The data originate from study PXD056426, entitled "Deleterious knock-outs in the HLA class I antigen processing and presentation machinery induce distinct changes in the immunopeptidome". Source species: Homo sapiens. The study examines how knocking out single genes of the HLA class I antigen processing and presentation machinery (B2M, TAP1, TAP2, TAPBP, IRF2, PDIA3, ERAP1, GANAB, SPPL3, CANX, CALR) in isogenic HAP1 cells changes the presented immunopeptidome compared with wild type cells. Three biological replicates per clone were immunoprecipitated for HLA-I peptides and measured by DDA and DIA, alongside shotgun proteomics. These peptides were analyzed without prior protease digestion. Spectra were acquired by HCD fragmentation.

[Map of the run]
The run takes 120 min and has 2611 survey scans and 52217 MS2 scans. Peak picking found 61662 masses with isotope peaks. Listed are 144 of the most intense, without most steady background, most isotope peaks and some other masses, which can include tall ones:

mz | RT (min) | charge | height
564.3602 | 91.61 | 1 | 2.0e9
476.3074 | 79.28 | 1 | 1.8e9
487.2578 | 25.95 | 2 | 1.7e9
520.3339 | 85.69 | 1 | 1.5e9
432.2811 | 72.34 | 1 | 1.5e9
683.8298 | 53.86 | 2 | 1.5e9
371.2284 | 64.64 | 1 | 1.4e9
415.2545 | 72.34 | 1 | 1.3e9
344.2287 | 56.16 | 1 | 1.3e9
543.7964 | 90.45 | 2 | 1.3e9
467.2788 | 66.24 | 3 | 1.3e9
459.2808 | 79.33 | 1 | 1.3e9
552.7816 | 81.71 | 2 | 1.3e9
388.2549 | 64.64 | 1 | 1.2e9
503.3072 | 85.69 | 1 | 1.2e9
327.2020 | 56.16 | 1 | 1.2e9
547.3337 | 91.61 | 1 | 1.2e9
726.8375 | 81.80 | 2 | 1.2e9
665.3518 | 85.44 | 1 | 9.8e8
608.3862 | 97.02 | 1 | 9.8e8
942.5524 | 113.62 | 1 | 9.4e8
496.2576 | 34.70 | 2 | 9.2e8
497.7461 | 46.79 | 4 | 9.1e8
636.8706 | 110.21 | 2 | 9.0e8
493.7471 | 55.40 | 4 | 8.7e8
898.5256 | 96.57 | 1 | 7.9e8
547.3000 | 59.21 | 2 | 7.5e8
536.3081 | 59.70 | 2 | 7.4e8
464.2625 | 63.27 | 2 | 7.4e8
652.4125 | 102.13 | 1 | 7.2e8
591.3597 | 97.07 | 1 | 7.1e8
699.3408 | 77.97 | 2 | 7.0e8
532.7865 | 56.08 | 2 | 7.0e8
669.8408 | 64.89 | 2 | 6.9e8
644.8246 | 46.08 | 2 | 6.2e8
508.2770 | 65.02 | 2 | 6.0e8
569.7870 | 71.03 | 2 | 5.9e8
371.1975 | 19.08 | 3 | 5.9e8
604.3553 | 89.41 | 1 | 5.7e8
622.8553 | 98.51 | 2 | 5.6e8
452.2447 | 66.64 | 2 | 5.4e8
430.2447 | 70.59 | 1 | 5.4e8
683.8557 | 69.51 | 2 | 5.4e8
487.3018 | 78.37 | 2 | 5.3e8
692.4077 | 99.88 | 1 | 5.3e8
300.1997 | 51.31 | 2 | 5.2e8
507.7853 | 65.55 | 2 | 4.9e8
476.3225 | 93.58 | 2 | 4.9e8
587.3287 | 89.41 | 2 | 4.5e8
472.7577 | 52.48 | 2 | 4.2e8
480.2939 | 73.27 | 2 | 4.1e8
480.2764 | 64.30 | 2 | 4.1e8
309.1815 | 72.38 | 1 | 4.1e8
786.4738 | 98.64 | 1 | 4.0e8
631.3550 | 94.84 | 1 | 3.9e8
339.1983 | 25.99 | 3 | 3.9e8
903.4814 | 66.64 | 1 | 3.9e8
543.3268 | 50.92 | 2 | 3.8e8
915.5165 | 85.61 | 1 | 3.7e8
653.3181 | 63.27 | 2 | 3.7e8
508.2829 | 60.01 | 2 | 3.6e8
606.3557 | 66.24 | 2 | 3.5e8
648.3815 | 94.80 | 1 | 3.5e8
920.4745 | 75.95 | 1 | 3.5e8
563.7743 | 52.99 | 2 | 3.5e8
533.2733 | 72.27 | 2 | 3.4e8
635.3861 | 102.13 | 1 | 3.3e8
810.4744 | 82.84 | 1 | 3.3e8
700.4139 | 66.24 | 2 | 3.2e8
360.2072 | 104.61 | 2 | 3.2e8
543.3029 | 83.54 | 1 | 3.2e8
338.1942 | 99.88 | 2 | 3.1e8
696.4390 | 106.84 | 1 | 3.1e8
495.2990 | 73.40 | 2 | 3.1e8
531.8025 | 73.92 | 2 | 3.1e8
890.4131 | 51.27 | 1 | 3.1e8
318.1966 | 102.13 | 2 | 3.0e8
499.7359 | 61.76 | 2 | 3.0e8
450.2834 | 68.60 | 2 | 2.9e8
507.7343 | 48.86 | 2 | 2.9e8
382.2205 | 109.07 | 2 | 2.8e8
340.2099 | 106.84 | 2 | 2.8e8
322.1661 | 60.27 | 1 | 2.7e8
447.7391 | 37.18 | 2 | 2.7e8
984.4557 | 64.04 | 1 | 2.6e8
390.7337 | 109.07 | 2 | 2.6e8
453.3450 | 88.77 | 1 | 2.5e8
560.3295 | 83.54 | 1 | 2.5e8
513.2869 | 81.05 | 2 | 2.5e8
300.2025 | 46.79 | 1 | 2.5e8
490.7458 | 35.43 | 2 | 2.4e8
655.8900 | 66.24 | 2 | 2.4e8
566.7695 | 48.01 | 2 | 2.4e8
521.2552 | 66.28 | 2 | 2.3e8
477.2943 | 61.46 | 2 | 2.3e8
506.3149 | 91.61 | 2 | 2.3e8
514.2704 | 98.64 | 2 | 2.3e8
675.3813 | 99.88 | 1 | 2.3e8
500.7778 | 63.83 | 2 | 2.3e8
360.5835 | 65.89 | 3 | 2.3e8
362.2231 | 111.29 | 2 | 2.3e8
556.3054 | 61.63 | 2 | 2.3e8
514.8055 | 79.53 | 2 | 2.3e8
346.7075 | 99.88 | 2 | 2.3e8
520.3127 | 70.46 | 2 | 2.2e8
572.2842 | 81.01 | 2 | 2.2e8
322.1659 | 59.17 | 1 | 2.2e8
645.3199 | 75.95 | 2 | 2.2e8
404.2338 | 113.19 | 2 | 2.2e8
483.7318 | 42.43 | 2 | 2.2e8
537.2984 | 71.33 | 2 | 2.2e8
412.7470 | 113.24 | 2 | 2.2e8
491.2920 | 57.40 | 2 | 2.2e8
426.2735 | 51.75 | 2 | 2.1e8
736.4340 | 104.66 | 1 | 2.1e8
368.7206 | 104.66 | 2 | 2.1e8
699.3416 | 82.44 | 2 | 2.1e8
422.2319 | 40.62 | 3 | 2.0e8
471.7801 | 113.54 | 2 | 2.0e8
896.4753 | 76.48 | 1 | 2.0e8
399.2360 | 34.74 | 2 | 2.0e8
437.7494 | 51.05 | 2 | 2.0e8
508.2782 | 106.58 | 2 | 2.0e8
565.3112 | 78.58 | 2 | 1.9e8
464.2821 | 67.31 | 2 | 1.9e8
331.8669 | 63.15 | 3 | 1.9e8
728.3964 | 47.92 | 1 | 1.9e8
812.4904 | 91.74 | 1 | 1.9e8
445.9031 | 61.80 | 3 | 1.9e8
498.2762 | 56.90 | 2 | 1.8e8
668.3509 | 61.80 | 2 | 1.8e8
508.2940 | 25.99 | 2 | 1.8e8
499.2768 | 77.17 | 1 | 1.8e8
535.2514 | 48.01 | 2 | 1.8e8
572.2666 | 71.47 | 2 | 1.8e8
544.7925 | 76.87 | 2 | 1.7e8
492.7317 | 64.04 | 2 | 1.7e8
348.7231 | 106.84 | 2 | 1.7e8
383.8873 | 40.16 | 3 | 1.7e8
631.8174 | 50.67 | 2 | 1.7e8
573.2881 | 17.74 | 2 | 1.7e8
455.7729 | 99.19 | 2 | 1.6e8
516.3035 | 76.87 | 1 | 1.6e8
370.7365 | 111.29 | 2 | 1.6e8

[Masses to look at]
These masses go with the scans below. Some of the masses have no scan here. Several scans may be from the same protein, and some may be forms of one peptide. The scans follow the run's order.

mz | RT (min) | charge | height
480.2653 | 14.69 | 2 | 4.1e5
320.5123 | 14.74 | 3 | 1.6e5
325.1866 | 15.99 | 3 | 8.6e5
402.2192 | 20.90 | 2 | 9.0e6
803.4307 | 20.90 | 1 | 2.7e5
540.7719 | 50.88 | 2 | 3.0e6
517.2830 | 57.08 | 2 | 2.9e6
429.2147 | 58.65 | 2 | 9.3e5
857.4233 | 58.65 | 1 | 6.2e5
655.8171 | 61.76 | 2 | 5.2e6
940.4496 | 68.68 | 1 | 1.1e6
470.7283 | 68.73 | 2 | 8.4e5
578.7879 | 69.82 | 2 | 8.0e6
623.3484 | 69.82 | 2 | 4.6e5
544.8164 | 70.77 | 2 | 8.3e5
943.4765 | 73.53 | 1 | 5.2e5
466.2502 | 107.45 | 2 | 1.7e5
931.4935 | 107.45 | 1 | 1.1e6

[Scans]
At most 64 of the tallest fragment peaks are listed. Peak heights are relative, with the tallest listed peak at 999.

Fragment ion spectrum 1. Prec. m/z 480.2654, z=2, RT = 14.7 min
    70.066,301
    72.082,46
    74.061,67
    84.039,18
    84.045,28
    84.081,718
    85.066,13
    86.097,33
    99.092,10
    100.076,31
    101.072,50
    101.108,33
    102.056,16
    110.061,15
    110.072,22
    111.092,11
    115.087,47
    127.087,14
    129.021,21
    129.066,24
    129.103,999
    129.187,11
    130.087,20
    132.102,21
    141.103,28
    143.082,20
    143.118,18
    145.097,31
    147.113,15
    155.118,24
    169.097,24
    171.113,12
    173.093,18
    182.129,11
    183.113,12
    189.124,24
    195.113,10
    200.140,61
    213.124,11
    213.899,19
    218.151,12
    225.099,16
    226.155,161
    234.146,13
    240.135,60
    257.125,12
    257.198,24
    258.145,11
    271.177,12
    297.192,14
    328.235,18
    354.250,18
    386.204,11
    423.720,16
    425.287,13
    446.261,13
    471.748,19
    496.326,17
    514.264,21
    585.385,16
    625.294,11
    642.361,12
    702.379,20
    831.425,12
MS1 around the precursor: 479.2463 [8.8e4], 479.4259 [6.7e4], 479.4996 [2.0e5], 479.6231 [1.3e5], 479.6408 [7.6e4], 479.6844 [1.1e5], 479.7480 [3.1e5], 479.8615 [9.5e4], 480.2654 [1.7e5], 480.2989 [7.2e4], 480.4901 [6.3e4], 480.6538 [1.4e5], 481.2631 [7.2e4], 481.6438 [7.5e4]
Ranked matches: {"KEGAQKEGL": "highly likely, 90%"}
From: Cytoplasmic dynein 1 heavy chain 1 (DYNC1H1, Q14204)
Explained peaks:
    70.066,301 (?)
    72.082,46 (?)
    74.061,67 (?)
    84.039,18 (?)
    84.045,28 (E-H2O immonium)
    84.081,718 (K-NH3 immonium)
    85.066,13 (?)
    86.097,33 (L/I immonium)
    99.092,10 (?)
    100.076,31 (?)
    101.072,50 (Q immonium)
    101.108,33 (a1)
    102.056,16 (E immonium)
    110.061,15 (?)
    110.072,22 (?)
    111.092,11 (?)
    115.087,47 (?)
    127.087,14 (?)
    129.021,21 (?)
    129.066,24 (?)
    129.103,999 (?)
    129.187,11 (?)
    130.087,20 (?)
    132.102,21 (y1)
    141.103,28 (?)
    143.082,20 (?)
    143.118,18 (?)
    145.097,31 (?)
    147.113,15 (?)
    155.118,24 (?)
    169.097,24 (?)
    171.113,12 (y2-H2O)
    173.093,18 (?)
    182.129,11 (?)
    183.113,12 (?)
    189.124,24 (y2)
    195.113,10 (?)
    200.140,61 (?)
    213.124,11 (?)
    213.899,19 (?)
    218.151,12 (?)
    225.099,16 (?)
    226.155,161 (?)
    234.146,13 (?)
    240.135,60 (b2-H2O)
    257.125,12 (?)
    257.198,24 (?)
    258.145,11 (b2)
    271.177,12 (?)
    297.192,14 (?)
    328.235,18 (?)
    354.250,18 (?)
    386.204,11 (b4)
    423.720,16 (?)
    425.287,13 (?)
    446.261,13 (y4)
    471.748,19 (precursor-NH3++)
    496.326,17 (?)
    514.264,21 (b5)
    585.385,16 (?)
    625.294,11 (?)
    642.361,12 (b6)
    702.379,20 (y7)
    831.425,12 (y8)

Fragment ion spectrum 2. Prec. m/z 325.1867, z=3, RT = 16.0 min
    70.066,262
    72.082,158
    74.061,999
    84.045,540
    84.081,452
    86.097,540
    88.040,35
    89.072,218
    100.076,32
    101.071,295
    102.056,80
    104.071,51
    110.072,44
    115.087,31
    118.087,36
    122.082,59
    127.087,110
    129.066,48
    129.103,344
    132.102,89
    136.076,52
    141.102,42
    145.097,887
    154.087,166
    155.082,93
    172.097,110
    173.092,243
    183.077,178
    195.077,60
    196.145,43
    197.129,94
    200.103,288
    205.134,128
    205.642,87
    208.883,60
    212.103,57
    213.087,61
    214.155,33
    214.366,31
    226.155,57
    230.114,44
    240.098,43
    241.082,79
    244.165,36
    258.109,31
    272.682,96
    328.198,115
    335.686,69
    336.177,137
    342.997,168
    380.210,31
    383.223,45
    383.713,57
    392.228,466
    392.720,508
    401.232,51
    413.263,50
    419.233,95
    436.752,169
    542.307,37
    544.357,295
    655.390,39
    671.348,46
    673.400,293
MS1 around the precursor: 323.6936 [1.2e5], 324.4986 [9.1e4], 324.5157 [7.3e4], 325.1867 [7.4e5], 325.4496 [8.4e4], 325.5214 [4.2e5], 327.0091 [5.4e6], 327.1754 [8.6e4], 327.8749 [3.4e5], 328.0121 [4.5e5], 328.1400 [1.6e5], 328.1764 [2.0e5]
Ranked matches: {"TAQEGARKL": "almost certain, 99%"}
From: Zinc finger protein 106 (ZNF106, Q9H2Y7)
Explained peaks:
    70.066,262 (?)
    72.082,158 (?)
    74.061,999 (a1)
    84.045,540 (E-H2O immonium)
    84.081,452 (K-NH3 immonium)
    86.097,540 (L/I immonium)
    88.040,35 (?)
    89.072,218 (?)
    100.076,32 (?)
    101.071,295 (Q immonium)
    102.056,80 (E immonium)
    104.071,51 (?)
    110.072,44 (?)
    115.087,31 (?)
    118.087,36 (?)
    122.082,59 (?)
    127.087,110 (?)
    129.066,48 (int(GA))
    129.103,344 (?)
    132.102,89 (y1)
    136.076,52 (?)
    141.102,42 (?)
    145.097,887 (a2)
    154.087,166 (?)
    155.082,93 (b2-H2O)
    172.097,110 (?)
    173.092,243 (b2)
    183.077,178 (?)
    195.077,60 (?)
    196.145,43 (?)
    197.129,94 (?)
    200.103,288 (int(AQ))
    205.134,128 (?)
    205.642,87 (?)
    208.883,60 (?)
    212.103,57 (?)
    213.087,61 (?)
    214.155,33 (?)
    214.366,31 (?)
    226.155,57 (?)
    230.114,44 (int(QE-CO))
    240.098,43 (int(QE-H2O))
    241.082,79 (?)
    244.165,36 (?)
    258.109,31 (int(QE))
    272.682,96 (y5++)
    328.198,115 (y6-H2O++)
    335.686,69 (?)
    336.177,137 (?)
    342.997,168 (?)
    380.210,31 (?)
    383.223,45 (?)
    383.713,57 (?)
    392.228,466 (y7-H2O++)
    392.720,508 (y7-NH3++)
    401.232,51 (y7++)
    413.263,50 (int(GARK))
    419.233,95 (?)
    436.752,169 (y8++)
    542.307,37 (?)
    544.357,295 (y5)
    655.390,39 (y6-H2O)
    671.348,46 (?)
    673.400,293 (y6)

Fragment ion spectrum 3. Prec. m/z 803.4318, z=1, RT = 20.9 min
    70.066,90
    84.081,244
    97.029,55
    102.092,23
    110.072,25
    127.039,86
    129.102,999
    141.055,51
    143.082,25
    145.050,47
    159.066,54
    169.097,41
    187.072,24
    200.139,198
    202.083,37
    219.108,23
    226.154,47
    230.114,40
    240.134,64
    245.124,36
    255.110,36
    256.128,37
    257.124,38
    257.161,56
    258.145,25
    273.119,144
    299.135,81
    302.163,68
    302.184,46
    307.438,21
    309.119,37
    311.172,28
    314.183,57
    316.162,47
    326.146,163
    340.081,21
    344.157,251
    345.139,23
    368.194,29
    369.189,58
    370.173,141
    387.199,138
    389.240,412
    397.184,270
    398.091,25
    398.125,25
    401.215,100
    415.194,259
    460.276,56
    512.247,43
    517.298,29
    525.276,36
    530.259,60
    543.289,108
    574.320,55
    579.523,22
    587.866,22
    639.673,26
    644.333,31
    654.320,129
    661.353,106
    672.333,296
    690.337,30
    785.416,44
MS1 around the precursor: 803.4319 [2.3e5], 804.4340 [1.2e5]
Ranked matches: {"AASGGAKEL": "almost certain, 99%"}
From: Cytoplasmic dynein 1 heavy chain 1 (DYNC1H1, Q14204)
Explained peaks:
    70.066,90 (?)
    84.081,244 (K-NH3 immonium)
    97.029,55 (?)
    102.092,23 (?)
    110.072,25 (?)
    127.039,86 (?)
    129.102,999 (?)
    141.055,51 (?)
    143.082,25 (b2)
    145.050,47 (?)
    159.066,54 (?)
    169.097,41 (?)
    187.072,24 (?)
    200.139,198 (?)
    202.083,37 (int(SGG))
    219.108,23 (?)
    226.154,47 (?)
    230.114,40 (b3)
    240.134,64 (?)
    245.124,36 (?)
    255.110,36 (?)
    256.128,37 (?)
    257.124,38 (?)
    257.161,56 (int(GAK))
    258.145,25 (?)
    273.119,144 (int(ASGG))
    299.135,81 (?)
    302.163,68 (?)
    302.184,46 (?)
    307.438,21 (?)
    309.119,37 (?)
    311.172,28 (?)
    314.183,57 (int(GGAK))
    316.162,47 (a5)
    326.146,163 (b5-H2O)
    340.081,21 (?)
    344.157,251 (b5)
    345.139,23 (?)
    368.194,29 (?)
    369.189,58 (?)
    370.173,141 (?)
    387.199,138 (a6)
    389.240,412 (y3)
    397.184,270 (b6-H2O)
    398.091,25 (?)
    398.125,25 (?)
    401.215,100 (?)
    415.194,259 (b6)
    460.276,56 (y4)
    512.247,43 (?)
    517.298,29 (y5)
    525.276,36 (b7-H2O)
    530.259,60 (?)
    543.289,108 (b7)
    574.320,55 (y6)
    579.523,22 (?)
    587.866,22 (?)
    639.673,26 (?)
    644.333,31 (a8)
    654.320,129 (b8-H2O)
    661.353,106 (y7)
    672.333,296 (b8)
    690.337,30 (?)
    785.416,44 (precursor-H2O)

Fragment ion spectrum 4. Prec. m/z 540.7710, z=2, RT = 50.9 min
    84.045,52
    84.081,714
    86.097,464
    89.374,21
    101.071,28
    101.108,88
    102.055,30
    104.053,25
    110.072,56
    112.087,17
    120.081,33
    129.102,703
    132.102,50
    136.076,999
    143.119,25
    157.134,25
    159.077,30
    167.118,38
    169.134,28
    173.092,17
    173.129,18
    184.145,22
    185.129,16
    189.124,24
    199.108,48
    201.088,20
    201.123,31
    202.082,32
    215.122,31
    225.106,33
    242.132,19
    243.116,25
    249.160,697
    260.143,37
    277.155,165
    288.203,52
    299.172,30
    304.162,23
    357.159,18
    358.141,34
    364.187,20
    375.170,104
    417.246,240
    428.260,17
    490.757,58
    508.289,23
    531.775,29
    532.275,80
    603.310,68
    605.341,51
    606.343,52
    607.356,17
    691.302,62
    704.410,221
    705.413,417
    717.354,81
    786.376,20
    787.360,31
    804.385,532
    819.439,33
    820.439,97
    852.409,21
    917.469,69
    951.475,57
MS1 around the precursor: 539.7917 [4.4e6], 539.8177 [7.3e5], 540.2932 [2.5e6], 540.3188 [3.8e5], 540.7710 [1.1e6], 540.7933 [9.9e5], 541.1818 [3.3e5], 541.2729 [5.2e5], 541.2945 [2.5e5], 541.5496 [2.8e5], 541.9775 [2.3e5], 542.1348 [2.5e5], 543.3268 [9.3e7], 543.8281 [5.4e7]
Ranked matches: {"YLSNADERL": "almost certain, 99%"}
From: Cytoplasmic dynein 1 heavy chain 1 (DYNC1H1, Q14204)
Explained peaks:
    84.045,52 (E-H2O immonium)
    84.081,714 (?)
    86.097,464 (L/I immonium)
    89.374,21 (?)
    101.071,28 (?)
    101.108,88 (?)
    102.055,30 (E immonium)
    104.053,25 (?)
    110.072,56 (?)
    112.087,17 (R-NH3 immonium)
    120.081,33 (?)
    129.102,703 (?)
    132.102,50 (y1)
    136.076,999 (Y immonium)
    143.119,25 (?)
    157.134,25 (?)
    159.077,30 (?)
    167.118,38 (?)
    169.134,28 (?)
    173.092,17 (?)
    173.129,18 (int(LS-CO))
    184.145,22 (?)
    185.129,16 (?)
    189.124,24 (?)
    199.108,48 (?)
    201.088,20 (?)
    201.123,31 (int(LS))
    202.082,32 (int(SN))
    215.122,31 (?)
    225.106,33 (?)
    242.132,19 (?)
    243.116,25 (?)
    249.160,697 (a2)
    260.143,37 (?)
    277.155,165 (b2)
    288.203,52 (y2)
    299.172,30 (?)
    304.162,23 (?)
    357.159,18 (?)
    358.141,34 (?)
    364.187,20 (b3)
    375.170,104 (?)
    417.246,240 (y3)
    428.260,17 (?)
    490.757,58 (?)
    508.289,23 (?)
    531.775,29 (?)
    532.275,80 (y4)
    603.310,68 (y5)
    605.341,51 (?)
    606.343,52 (?)
    607.356,17 (?)
    691.302,62 (?)
    704.410,221 (?)
    705.413,417 (?)
    717.354,81 (y6)
    786.376,20 (y7-H2O)
    787.360,31 (y7-NH3)
    804.385,532 (y7)
    819.439,33 (?)
    820.439,97 (?)
    852.409,21 (?)
    917.469,69 (y8)
    951.475,57 (?)
Likely also present: KMDPVAYRV, charge 2, m/z 539.79; its peaks: 260.143 = b2, 375.170 = b3, 508.289 = y4, 607.356 = y5, 704.410 = y6, 819.439 = y7

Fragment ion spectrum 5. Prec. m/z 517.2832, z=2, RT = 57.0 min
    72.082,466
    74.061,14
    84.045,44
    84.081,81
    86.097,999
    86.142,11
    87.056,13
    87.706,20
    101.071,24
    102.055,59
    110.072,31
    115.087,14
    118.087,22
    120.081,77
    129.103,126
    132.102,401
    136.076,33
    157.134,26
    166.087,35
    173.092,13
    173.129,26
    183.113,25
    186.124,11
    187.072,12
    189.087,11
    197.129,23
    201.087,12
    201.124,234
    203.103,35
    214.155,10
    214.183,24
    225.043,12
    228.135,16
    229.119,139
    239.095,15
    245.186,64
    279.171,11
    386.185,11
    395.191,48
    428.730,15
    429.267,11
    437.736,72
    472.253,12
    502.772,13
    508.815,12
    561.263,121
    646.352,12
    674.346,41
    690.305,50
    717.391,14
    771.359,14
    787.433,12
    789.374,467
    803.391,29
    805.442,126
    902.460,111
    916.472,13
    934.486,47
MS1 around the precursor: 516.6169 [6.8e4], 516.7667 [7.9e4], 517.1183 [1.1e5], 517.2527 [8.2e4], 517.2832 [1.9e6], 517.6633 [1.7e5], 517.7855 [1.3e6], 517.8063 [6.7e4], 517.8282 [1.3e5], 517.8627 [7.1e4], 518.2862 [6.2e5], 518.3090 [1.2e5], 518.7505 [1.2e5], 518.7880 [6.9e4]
Ranked matches: {"VESRTTDLL": "almost certain, 99%"}
From: Cytoplasmic dynein 1 heavy chain 1 (DYNC1H1, Q14204)
Explained peaks:
    72.082,466 (V immonium)
    74.061,14 (T immonium)
    84.045,44 (E-H2O immonium)
    84.081,81 (?)
    86.097,999 (L/I immonium)
    86.142,11 (?)
    87.056,13 (?)
    87.706,20 (?)
    101.071,24 (?)
    102.055,59 (E immonium)
    110.072,31 (?)
    115.087,14 (?)
    118.087,22 (?)
    120.081,77 (?)
    129.103,126 (?)
    132.102,401 (y1)
    136.076,33 (?)
    157.134,26 (?)
    166.087,35 (?)
    173.092,13 (?)
    173.129,26 (?)
    183.113,25 (?)
    186.124,11 (?)
    187.072,12 (?)
    189.087,11 (?)
    197.129,23 (?)
    201.087,12 (?)
    201.124,234 (a2)
    203.103,35 (int(TT))
    214.155,10 (?)
    214.183,24 (?)
    225.043,12 (?)
    228.135,16 (?)
    229.119,139 (b2)
    239.095,15 (?)
    245.186,64 (y2)
    279.171,11 (?)
    386.185,11 (b7-H2O++)
    395.191,48 (b7++)
    428.730,15 (?)
    429.267,11 (?)
    437.736,72 (?)
    472.253,12 (b4)
    502.772,13 (?)
    508.815,12 (?)
    561.263,121 (?)
    646.352,12 (a6)
    674.346,41 (b6)
    690.305,50 (?)
    717.391,14 (?)
    771.359,14 (b7-H2O)
    787.433,12 (y7-H2O)
    789.374,467 (b7)
    803.391,29 (?)
    805.442,126 (y7)
    902.460,111 (b8)
    916.472,13 (y8-H2O)
    934.486,47 (y8)

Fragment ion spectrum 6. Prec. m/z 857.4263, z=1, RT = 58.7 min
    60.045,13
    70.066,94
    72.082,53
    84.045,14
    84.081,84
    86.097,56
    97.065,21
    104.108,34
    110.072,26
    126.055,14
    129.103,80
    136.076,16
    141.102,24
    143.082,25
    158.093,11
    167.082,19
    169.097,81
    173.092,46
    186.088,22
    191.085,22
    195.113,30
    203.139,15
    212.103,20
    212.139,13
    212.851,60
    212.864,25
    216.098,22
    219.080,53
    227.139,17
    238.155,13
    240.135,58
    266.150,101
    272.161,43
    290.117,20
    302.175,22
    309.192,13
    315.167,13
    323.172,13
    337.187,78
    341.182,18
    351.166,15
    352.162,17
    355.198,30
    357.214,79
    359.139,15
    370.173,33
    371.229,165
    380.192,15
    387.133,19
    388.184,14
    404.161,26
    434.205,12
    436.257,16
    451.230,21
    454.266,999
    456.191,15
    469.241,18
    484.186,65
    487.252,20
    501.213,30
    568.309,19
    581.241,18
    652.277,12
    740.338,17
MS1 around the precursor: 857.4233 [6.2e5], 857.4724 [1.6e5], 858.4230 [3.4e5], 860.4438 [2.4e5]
Ranked matches: {"SMANPPAAV": "almost certain, 99%"}
From: Cytoplasmic dynein 1 heavy chain 1 (DYNC1H1, Q14204)
Explained peaks:
    60.045,13 (a1)
    70.066,94 (P immonium)
    72.082,53 (V immonium)
    84.045,14 (?)
    84.081,84 (?)
    86.097,56 (?)
    97.065,21 (?)
    104.108,34 (?)
    110.072,26 (?)
    126.055,14 (?)
    129.103,80 (?)
    136.076,16 (?)
    141.102,24 (int(PA-CO))
    143.082,25 (int(AA))
    158.093,11 (int(AN-CO))
    167.082,19 (?)
    169.097,81 (int(PA))
    173.092,46 (?)
    186.088,22 (int(AN))
    191.085,22 (a2)
    195.113,30 (int(PP))
    203.139,15 (?)
    212.103,20 (int(NP))
    212.139,13 (?)
    212.851,60 (?)
    212.864,25 (?)
    216.098,22 (?)
    219.080,53 (b2)
    227.139,17 (?)
    238.155,13 (?)
    240.135,58 (int(PAA))
    266.150,101 (int(PPA))
    272.161,43 (?)
    290.117,20 (b3)
    302.175,22 (?)
    309.192,13 (?)
    315.167,13 (?)
    323.172,13 (?)
    337.187,78 (int(PPAA))
    341.182,18 (?)
    351.166,15 (?)
    352.162,17 (?)
    355.198,30 (?)
    357.214,79 (y4)
    359.139,15 (?)
    370.173,33 (?)
    371.229,165 (?)
    380.192,15 (int(ANPP))
    387.133,19 (b4-NH3)
    388.184,14 (?)
    404.161,26 (b4)
    434.205,12 (?)
    436.257,16 (?)
    451.230,21 (?)
    454.266,999 (y5)
    456.191,15 (?)
    469.241,18 (?)
    484.186,65 (b5-NH3)
    487.252,20 (?)
    501.213,30 (b5)
    568.309,19 (y6)
    581.241,18 (b6-NH3)
    652.277,12 (b7-NH3)
    740.338,17 (b8)

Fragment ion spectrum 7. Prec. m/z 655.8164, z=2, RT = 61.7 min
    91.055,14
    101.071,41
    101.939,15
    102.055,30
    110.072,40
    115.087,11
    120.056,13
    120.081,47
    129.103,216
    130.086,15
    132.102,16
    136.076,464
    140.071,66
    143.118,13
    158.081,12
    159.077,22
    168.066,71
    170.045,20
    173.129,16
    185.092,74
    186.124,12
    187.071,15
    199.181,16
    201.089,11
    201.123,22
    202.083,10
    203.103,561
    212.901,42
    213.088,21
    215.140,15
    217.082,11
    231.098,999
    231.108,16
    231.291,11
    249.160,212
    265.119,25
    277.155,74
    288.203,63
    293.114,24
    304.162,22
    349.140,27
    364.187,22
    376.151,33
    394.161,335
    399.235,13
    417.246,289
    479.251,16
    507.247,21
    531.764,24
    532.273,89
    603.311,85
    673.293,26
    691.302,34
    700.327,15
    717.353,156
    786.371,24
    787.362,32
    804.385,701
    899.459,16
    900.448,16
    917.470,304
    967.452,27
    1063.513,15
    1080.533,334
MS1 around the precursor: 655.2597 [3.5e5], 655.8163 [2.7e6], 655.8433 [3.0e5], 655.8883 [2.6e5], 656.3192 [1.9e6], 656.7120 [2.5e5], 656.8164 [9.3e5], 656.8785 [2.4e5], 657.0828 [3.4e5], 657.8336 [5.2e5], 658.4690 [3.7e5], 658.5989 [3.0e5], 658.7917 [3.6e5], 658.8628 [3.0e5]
Against scan 4, the neutral mass is about 230.09 Da heavier. Recurring here: that scan's y1, y2, y3, y4, y5, y6, y7 and y8. Shifted by that mass: that scan's b2 to 507.247 (b4 here).
Ranked matches: {"TEYLSNADERL": "almost certain, 99%"}
From: Cytoplasmic dynein 1 heavy chain 1 (DYNC1H1, Q14204)
Explained peaks:
    91.055,14 (?)
    101.071,41 (?)
    101.939,15 (?)
    102.055,30 (E immonium)
    110.072,40 (?)
    115.087,11 (?)
    120.056,13 (?)
    120.081,47 (?)
    129.103,216 (?)
    130.086,15 (?)
    132.102,16 (y1)
    136.076,464 (Y immonium)
    140.071,66 (?)
    143.118,13 (?)
    158.081,12 (?)
    159.077,22 (int(AD-CO))
    168.066,71 (?)
    170.045,20 (?)
    173.129,16 (int(LS-CO))
    185.092,74 (?)
    186.124,12 (?)
    187.071,15 (int(AD))
    199.181,16 (?)
    201.089,11 (?)
    201.123,22 (int(LS))
    202.083,10 (int(SN))
    203.103,561 (a2)
    212.901,42 (?)
    213.088,21 (b2-H2O)
    215.140,15 (?)
    217.082,11 (?)
    231.098,999 (b2)
    231.108,16 (?)
    231.291,11 (?)
    249.160,212 (int(YL-CO))
    265.119,25 (int(EY-CO))
    277.155,74 (int(YL))
    288.203,63 (y2)
    293.114,24 (int(EY))
    304.162,22 (?)
    349.140,27 (?)
    364.187,22 (int(YLS))
    376.151,33 (b3-H2O)
    394.161,335 (b3)
    399.235,13 (y3-H2O)
    417.246,289 (y3)
    479.251,16 (a4)
    507.247,21 (b4)
    531.764,24 (y9-H2O++)
    532.273,89 (y4)
    603.311,85 (y5)
    673.293,26 (?)
    691.302,34 (?)
    700.327,15 (y6-NH3)
    717.353,156 (y6)
    786.371,24 (y7-H2O)
    787.362,32 (y7-NH3)
    804.385,701 (y7)
    899.459,16 (y8-H2O)
    900.448,16 (y8-NH3)
    917.470,304 (y8)
    967.452,27 (?)
    1063.513,15 (y9-NH3)
    1080.533,334 (y9)

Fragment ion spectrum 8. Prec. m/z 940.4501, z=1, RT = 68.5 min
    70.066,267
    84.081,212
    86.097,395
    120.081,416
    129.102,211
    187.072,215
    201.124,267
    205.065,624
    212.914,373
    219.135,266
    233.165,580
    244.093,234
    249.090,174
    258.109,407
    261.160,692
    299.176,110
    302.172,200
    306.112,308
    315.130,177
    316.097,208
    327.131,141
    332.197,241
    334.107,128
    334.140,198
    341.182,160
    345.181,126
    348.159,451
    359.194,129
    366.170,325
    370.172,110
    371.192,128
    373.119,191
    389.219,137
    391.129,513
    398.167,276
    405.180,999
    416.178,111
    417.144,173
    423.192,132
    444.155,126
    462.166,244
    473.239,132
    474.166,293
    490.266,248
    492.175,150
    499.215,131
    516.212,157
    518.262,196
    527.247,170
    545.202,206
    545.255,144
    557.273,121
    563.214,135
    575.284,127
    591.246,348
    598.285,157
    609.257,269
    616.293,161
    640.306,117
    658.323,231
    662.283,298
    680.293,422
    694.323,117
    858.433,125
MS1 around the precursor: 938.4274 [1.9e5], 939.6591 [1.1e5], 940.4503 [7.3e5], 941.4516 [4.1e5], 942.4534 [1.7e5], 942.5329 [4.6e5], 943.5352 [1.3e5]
Ranked matches: {"FLAGEGM[Oxidation]TV": "almost certain, 99%"}
From: Modulator of apoptosis 1 (MOAP1, Q96BY2)
Explained peaks:
    70.066,267 (?)
    84.081,212 (?)
    86.097,395 (L/I immonium)
    120.081,416 (F immonium)
    129.102,211 (?)
    187.072,215 (?)
    201.124,267 (y2-H2O)
    205.065,624 (?)
    212.914,373 (?)
    219.135,266 (y2)
    233.165,580 (a2)
    244.093,234 (int(GEG))
    249.090,174 (?)
    258.109,407 (int(AGE))
    261.160,692 (b2)
    299.176,110 (?)
    302.172,200 (y3-CH4SO)
    306.112,308 (int(GM[Oxidation]T))
    315.130,177 (int(AGEG))
    316.097,208 (int(EGM[Oxidation]-H2O))
    327.131,141 (?)
    332.197,241 (b3)
    334.107,128 (int(EGM[Oxidation]))
    334.140,198 (?)
    341.182,160 (?)
    345.181,126 (?)
    348.159,451 (y3-H2O)
    359.194,129 (y4-CH4SO)
    366.170,325 (y3)
    370.172,110 (?)
    371.192,128 (int(LAGE))
    373.119,191 (?)
    389.219,137 (b4)
    391.129,513 (int(GEGM[Oxidation]))
    398.167,276 (?)
    405.180,999 (y4-H2O)
    416.178,111 (?)
    417.144,173 (?)
    423.192,132 (y4)
    444.155,126 (?)
    462.166,244 (?)
    473.239,132 (?)
    474.166,293 (?)
    490.266,248 (a5)
    492.175,150 (?)
    499.215,131 (?)
    516.212,157 (?)
    518.262,196 (b5)
    527.247,170 (?)
    545.202,206 (?)
    545.255,144 (y6-CH4SO)
    557.273,121 (b6-H2O)
    563.214,135 (?)
    575.284,127 (b6)
    591.246,348 (y6-H2O)
    598.285,157 (?)
    609.257,269 (y6)
    616.293,161 (y7-CH4SO)
    640.306,117 (?)
    658.323,231 (b7-CH4SO)
    662.283,298 (y7-H2O)
    680.293,422 (y7)
    694.323,117 (?)
    858.433,125 (?)

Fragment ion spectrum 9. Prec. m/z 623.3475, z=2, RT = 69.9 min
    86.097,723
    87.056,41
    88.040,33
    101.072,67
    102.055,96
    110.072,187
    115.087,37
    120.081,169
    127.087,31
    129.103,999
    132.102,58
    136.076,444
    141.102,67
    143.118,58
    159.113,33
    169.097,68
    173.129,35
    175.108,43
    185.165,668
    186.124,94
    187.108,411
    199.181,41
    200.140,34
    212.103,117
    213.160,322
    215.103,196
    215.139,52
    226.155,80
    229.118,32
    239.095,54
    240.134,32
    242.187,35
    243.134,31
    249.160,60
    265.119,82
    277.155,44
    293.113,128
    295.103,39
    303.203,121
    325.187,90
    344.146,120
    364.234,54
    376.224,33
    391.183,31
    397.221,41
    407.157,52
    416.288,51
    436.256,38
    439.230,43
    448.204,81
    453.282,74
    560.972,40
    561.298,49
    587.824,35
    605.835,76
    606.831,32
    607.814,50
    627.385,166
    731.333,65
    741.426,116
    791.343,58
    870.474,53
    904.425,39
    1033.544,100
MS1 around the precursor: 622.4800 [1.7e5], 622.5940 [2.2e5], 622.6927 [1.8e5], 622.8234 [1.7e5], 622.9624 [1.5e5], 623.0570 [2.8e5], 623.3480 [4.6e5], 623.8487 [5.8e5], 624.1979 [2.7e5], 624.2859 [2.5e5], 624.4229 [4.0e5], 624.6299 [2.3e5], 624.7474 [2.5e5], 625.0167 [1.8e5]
Ranked matches: {"VLYENPNLKGV": "almost certain, 99%"}
From: Cytoplasmic dynein 1 heavy chain 1 (DYNC1H1, Q14204)
Explained peaks:
    86.097,723 (L/I immonium)
    87.056,41 (N immonium)
    88.040,33 (?)
    101.072,67 (?)
    102.055,96 (E immonium)
    110.072,187 (?)
    115.087,37 (?)
    120.081,169 (?)
    127.087,31 (?)
    129.103,999 (?)
    132.102,58 (?)
    136.076,444 (Y immonium)
    141.102,67 (?)
    143.118,58 (?)
    159.113,33 (?)
    169.097,68 (?)
    173.129,35 (?)
    175.108,43 (y2)
    185.165,668 (a2)
    186.124,94 (?)
    187.108,411 (?)
    199.181,41 (?)
    200.140,34 (?)
    212.103,117 (?)
    213.160,322 (b2)
    215.103,196 (?)
    215.139,52 (?)
    226.155,80 (?)
    229.118,32 (?)
    239.095,54 (?)
    240.134,32 (?)
    242.187,35 (?)
    243.134,31 (?)
    249.160,60 (?)
    265.119,82 (?)
    277.155,44 (?)
    293.113,128 (?)
    295.103,39 (?)
    303.203,121 (y3)
    325.187,90 (int(PNL))
    344.146,120 (?)
    364.234,54 (?)
    376.224,33 (b3)
    391.183,31 (?)
    397.221,41 (?)
    407.157,52 (int(YEN))
    416.288,51 (y4)
    436.256,38 (?)
    439.230,43 (int(NPNL))
    448.204,81 (?)
    453.282,74 (int(PNLK))
    560.972,40 (?)
    561.298,49 (?)
    587.824,35 (?)
    605.835,76 (?)
    606.831,32 (?)
    607.814,50 (?)
    627.385,166 (y6)
    731.333,65 (?)
    741.426,116 (y7)
    791.343,58 (?)
    870.474,53 (y8)
    904.425,39 (?)
    1033.544,100 (?)

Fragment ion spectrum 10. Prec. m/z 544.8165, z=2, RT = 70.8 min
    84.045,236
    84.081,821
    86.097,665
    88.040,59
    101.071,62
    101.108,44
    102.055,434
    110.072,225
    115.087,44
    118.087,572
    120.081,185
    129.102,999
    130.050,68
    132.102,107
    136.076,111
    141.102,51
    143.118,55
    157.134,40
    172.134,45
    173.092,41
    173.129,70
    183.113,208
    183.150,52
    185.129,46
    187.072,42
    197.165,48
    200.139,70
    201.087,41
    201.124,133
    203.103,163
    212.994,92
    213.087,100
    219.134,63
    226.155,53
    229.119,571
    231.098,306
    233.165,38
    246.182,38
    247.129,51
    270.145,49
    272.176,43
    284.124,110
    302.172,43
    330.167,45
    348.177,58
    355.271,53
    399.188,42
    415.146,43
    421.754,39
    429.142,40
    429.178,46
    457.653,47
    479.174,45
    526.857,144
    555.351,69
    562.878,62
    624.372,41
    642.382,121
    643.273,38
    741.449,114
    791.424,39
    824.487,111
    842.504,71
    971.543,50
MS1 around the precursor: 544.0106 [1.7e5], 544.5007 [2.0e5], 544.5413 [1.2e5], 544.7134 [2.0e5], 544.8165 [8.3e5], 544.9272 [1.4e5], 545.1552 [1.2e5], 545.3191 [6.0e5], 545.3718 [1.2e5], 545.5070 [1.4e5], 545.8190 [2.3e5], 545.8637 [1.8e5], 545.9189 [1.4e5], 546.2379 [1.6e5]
Ranked matches: {"KLLAESVTEV": "almost certain, 99%"}
From: Cytoplasmic dynein 1 heavy chain 1 (DYNC1H1, Q14204)
Explained peaks:
    84.045,236 (E-H2O immonium)
    84.081,821 (K-NH3 immonium)
    86.097,665 (L/I immonium)
    88.040,59 (?)
    101.071,62 (?)
    101.108,44 (a1)
    102.055,434 (E immonium)
    110.072,225 (?)
    115.087,44 (?)
    118.087,572 (y1)
    120.081,185 (?)
    129.102,999 (?)
    130.050,68 (?)
    132.102,107 (?)
    136.076,111 (?)
    141.102,51 (?)
    143.118,55 (?)
    157.134,40 (?)
    172.134,45 (?)
    173.092,41 (?)
    173.129,70 (?)
    183.113,208 (?)
    183.150,52 (?)
    185.129,46 (?)
    187.072,42 (?)
    197.165,48 (?)
    200.139,70 (?)
    201.087,41 (?)
    201.124,133 (?)
    203.103,163 (?)
    212.994,92 (?)
    213.087,100 (?)
    219.134,63 (?)
    226.155,53 (?)
    229.119,571 (y2-H2O)
    231.098,306 (?)
    233.165,38 (?)
    246.182,38 (?)
    247.129,51 (y2)
    270.145,49 (?)
    272.176,43 (?)
    284.124,110 (?)
    302.172,43 (?)
    330.167,45 (y3-H2O)
    348.177,58 (y3)
    355.271,53 (b3)
    399.188,42 (?)
    415.146,43 (?)
    421.754,39 (b8++)
    429.142,40 (?)
    429.178,46 (?)
    457.653,47 (?)
    479.174,45 (?)
    526.857,144 (?)
    555.351,69 (b5)
    562.878,62 (?)
    624.372,41 (b6-H2O)
    642.382,121 (b6)
    643.273,38 (?)
    741.449,114 (b7)
    791.424,39 (?)
    824.487,111 (b8-H2O)
    842.504,71 (b8)
    971.543,50 (b9)

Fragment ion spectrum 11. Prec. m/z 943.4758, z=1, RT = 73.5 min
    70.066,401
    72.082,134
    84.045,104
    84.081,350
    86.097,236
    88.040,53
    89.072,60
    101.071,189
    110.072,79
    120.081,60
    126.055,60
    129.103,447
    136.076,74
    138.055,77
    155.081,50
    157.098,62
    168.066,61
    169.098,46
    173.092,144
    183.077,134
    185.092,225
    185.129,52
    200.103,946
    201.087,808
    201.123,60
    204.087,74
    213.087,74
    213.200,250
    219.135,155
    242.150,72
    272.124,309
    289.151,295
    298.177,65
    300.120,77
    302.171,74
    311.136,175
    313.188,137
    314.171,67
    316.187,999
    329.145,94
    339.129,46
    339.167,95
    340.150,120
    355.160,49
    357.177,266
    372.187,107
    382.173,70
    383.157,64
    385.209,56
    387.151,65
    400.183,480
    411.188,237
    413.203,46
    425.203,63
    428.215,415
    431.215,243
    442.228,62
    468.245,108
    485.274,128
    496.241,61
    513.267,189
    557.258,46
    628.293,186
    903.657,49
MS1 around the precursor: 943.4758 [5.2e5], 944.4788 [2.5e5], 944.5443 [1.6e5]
Ranked matches: {"AEAQLDPSL": "almost certain, 99%"}
From: Zinc finger protein 584 (ZNF584, Q8IVC4)
Explained peaks:
    70.066,401 (P immonium)
    72.082,134 (?)
    84.045,104 (E-H2O immonium)
    84.081,350 (?)
    86.097,236 (L/I immonium)
    88.040,53 (D immonium)
    89.072,60 (?)
    101.071,189 (Q immonium)
    110.072,79 (?)
    120.081,60 (?)
    126.055,60 (?)
    129.103,447 (?)
    136.076,74 (?)
    138.055,77 (?)
    155.081,50 (?)
    157.098,62 (?)
    168.066,61 (?)
    169.098,46 (?)
    173.092,144 (a2)
    183.077,134 (?)
    185.092,225 (?)
    185.129,52 (?)
    200.103,946 (?)
    201.087,808 (b2)
    201.123,60 (y2-H2O)
    204.087,74 (?)
    213.087,74 (?)
    213.200,250 (?)
    219.135,155 (y2)
    242.150,72 (?)
    272.124,309 (b3)
    289.151,295 (?)
    298.177,65 (y3-H2O)
    300.120,77 (int(DPS))
    302.171,74 (?)
    311.136,175 (int(EAQ-H2O))
    313.188,137 (int(AQL))
    314.171,67 (?)
    316.187,999 (y3)
    329.145,94 (int(EAQ))
    339.129,46 (?)
    339.167,95 (?)
    340.150,120 (?)
    355.160,49 (?)
    357.177,266 (int(QLD))
    372.187,107 (a4)
    382.173,70 (b4-H2O)
    383.157,64 (b4-NH3)
    385.209,56 (?)
    387.151,65 (?)
    400.183,480 (b4)
    411.188,237 (?)
    413.203,46 (y4-H2O)
    425.203,63 (?)
    428.215,415 (int(AQLD))
    431.215,243 (y4)
    442.228,62 (int(EAQL))
    468.245,108 (?)
    485.274,128 (a5)
    496.241,61 (b5-NH3)
    513.267,189 (b5)
    557.258,46 (?)
    628.293,186 (b6)
    903.657,49 (?)

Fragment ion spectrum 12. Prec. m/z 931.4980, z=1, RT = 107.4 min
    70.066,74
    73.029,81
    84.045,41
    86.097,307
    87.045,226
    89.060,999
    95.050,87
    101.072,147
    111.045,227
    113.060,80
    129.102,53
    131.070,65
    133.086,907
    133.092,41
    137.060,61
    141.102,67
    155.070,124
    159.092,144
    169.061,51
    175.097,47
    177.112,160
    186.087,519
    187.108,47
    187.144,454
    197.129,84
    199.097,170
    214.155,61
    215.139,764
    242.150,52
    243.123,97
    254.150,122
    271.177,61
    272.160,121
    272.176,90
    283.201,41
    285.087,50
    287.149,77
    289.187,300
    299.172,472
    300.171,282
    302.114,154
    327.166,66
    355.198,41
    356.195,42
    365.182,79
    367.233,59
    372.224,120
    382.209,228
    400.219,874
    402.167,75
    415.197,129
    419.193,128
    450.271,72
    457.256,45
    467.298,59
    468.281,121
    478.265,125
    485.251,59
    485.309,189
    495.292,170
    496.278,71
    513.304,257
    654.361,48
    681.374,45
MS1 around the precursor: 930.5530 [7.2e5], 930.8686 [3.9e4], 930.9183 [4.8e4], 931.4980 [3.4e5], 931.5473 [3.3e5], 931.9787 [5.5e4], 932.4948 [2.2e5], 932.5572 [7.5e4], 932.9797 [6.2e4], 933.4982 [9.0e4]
Ranked matches: {"TLGQIWDV": "highly likely, 90%"}
From: Cytoplasmic dynein 1 heavy chain 1 (DYNC1H1, Q14204)
Explained peaks:
    70.066,74 (?)
    73.029,81 (?)
    84.045,41 (Q-NH3 immonium)
    86.097,307 (L/I immonium)
    87.045,226 (?)
    89.060,999 (?)
    95.050,87 (?)
    101.072,147 (Q immonium)
    111.045,227 (?)
    113.060,80 (?)
    129.102,53 (?)
    131.070,65 (?)
    133.086,907 (?)
    133.092,41 (?)
    137.060,61 (?)
    141.102,67 (?)
    155.070,124 (?)
    159.092,144 (W immonium)
    169.061,51 (?)
    175.097,47 (?)
    177.112,160 (?)
    186.087,519 (?)
    187.108,47 (?)
    187.144,454 (a2)
    197.129,84 (?)
    199.097,170 (?)
    214.155,61 (?)
    215.139,764 (b2)
    242.150,52 (?)
    243.123,97 (?)
    254.150,122 (?)
    271.177,61 (?)
    272.160,121 (b3)
    272.176,90 (?)
    283.201,41 (?)
    285.087,50 (?)
    287.149,77 (?)
    289.187,300 (?)
    299.172,472 (int(LGQ))
    300.171,282 (?)
    302.114,154 (?)
    327.166,66 (?)
    355.198,41 (?)
    356.195,42 (?)
    365.182,79 (?)
    367.233,59 (?)
    372.224,120 (a4)
    382.209,228 (b4-H2O)
    400.219,874 (b4)
    402.167,75 (?)
    415.197,129 (int(IWD))
    419.193,128 (y3)
    450.271,72 (?)
    457.256,45 (?)
    467.298,59 (?)
    468.281,121 (?)
    478.265,125 (?)
    485.251,59 (int(GQIW))
    485.309,189 (a5)
    495.292,170 (b5-H2O)
    496.278,71 (b5-NH3)
    513.304,257 (b5)
    654.361,48 (?)
    681.374,45 (b6-H2O)

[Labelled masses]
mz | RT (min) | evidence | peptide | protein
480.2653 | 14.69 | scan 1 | KEGAQKEGL | DYNC1H1
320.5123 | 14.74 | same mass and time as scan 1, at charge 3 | KEGAQKEGL | DYNC1H1
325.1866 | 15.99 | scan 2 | TAQEGARKL | ZNF106
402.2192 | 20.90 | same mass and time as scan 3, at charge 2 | AASGGAKEL | DYNC1H1
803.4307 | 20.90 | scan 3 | AASGGAKEL | DYNC1H1
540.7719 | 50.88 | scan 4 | YLSNADERL | DYNC1H1
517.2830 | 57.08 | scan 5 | VESRTTDLL | DYNC1H1
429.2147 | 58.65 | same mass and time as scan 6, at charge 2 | SMANPPAAV | DYNC1H1
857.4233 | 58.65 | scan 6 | SMANPPAAV | DYNC1H1
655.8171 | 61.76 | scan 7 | TEYLSNADERL | DYNC1H1
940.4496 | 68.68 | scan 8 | FLAGEGM[Oxidation]TV | MOAP1
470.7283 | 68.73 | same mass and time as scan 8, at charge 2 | FLAGEGM[Oxidation]TV | MOAP1
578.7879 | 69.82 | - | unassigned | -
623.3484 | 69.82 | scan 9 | VLYENPNLKGV | DYNC1H1
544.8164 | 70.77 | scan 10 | KLLAESVTEV | DYNC1H1
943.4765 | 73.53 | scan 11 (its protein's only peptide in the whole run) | AEAQLDPSL | ZNF584 (rests on one peptide)
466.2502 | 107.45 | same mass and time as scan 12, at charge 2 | TLGQIWDV | DYNC1H1
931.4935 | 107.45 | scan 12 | TLGQIWDV | DYNC1H1

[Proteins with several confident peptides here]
- Scans 1, 3, 4, 5, 6, 7, 9, 10 and 12: 9 peptides of Cytoplasmic dynein 1 heavy chain 1 (DYNC1H1, Q14204). These scans cover residues 1250-1258, 1430-1437, 1715-1724, 3034-3042, 3309-3317, 3550-3560, 3839-3849 and 4496-4504 of its 4646 residues.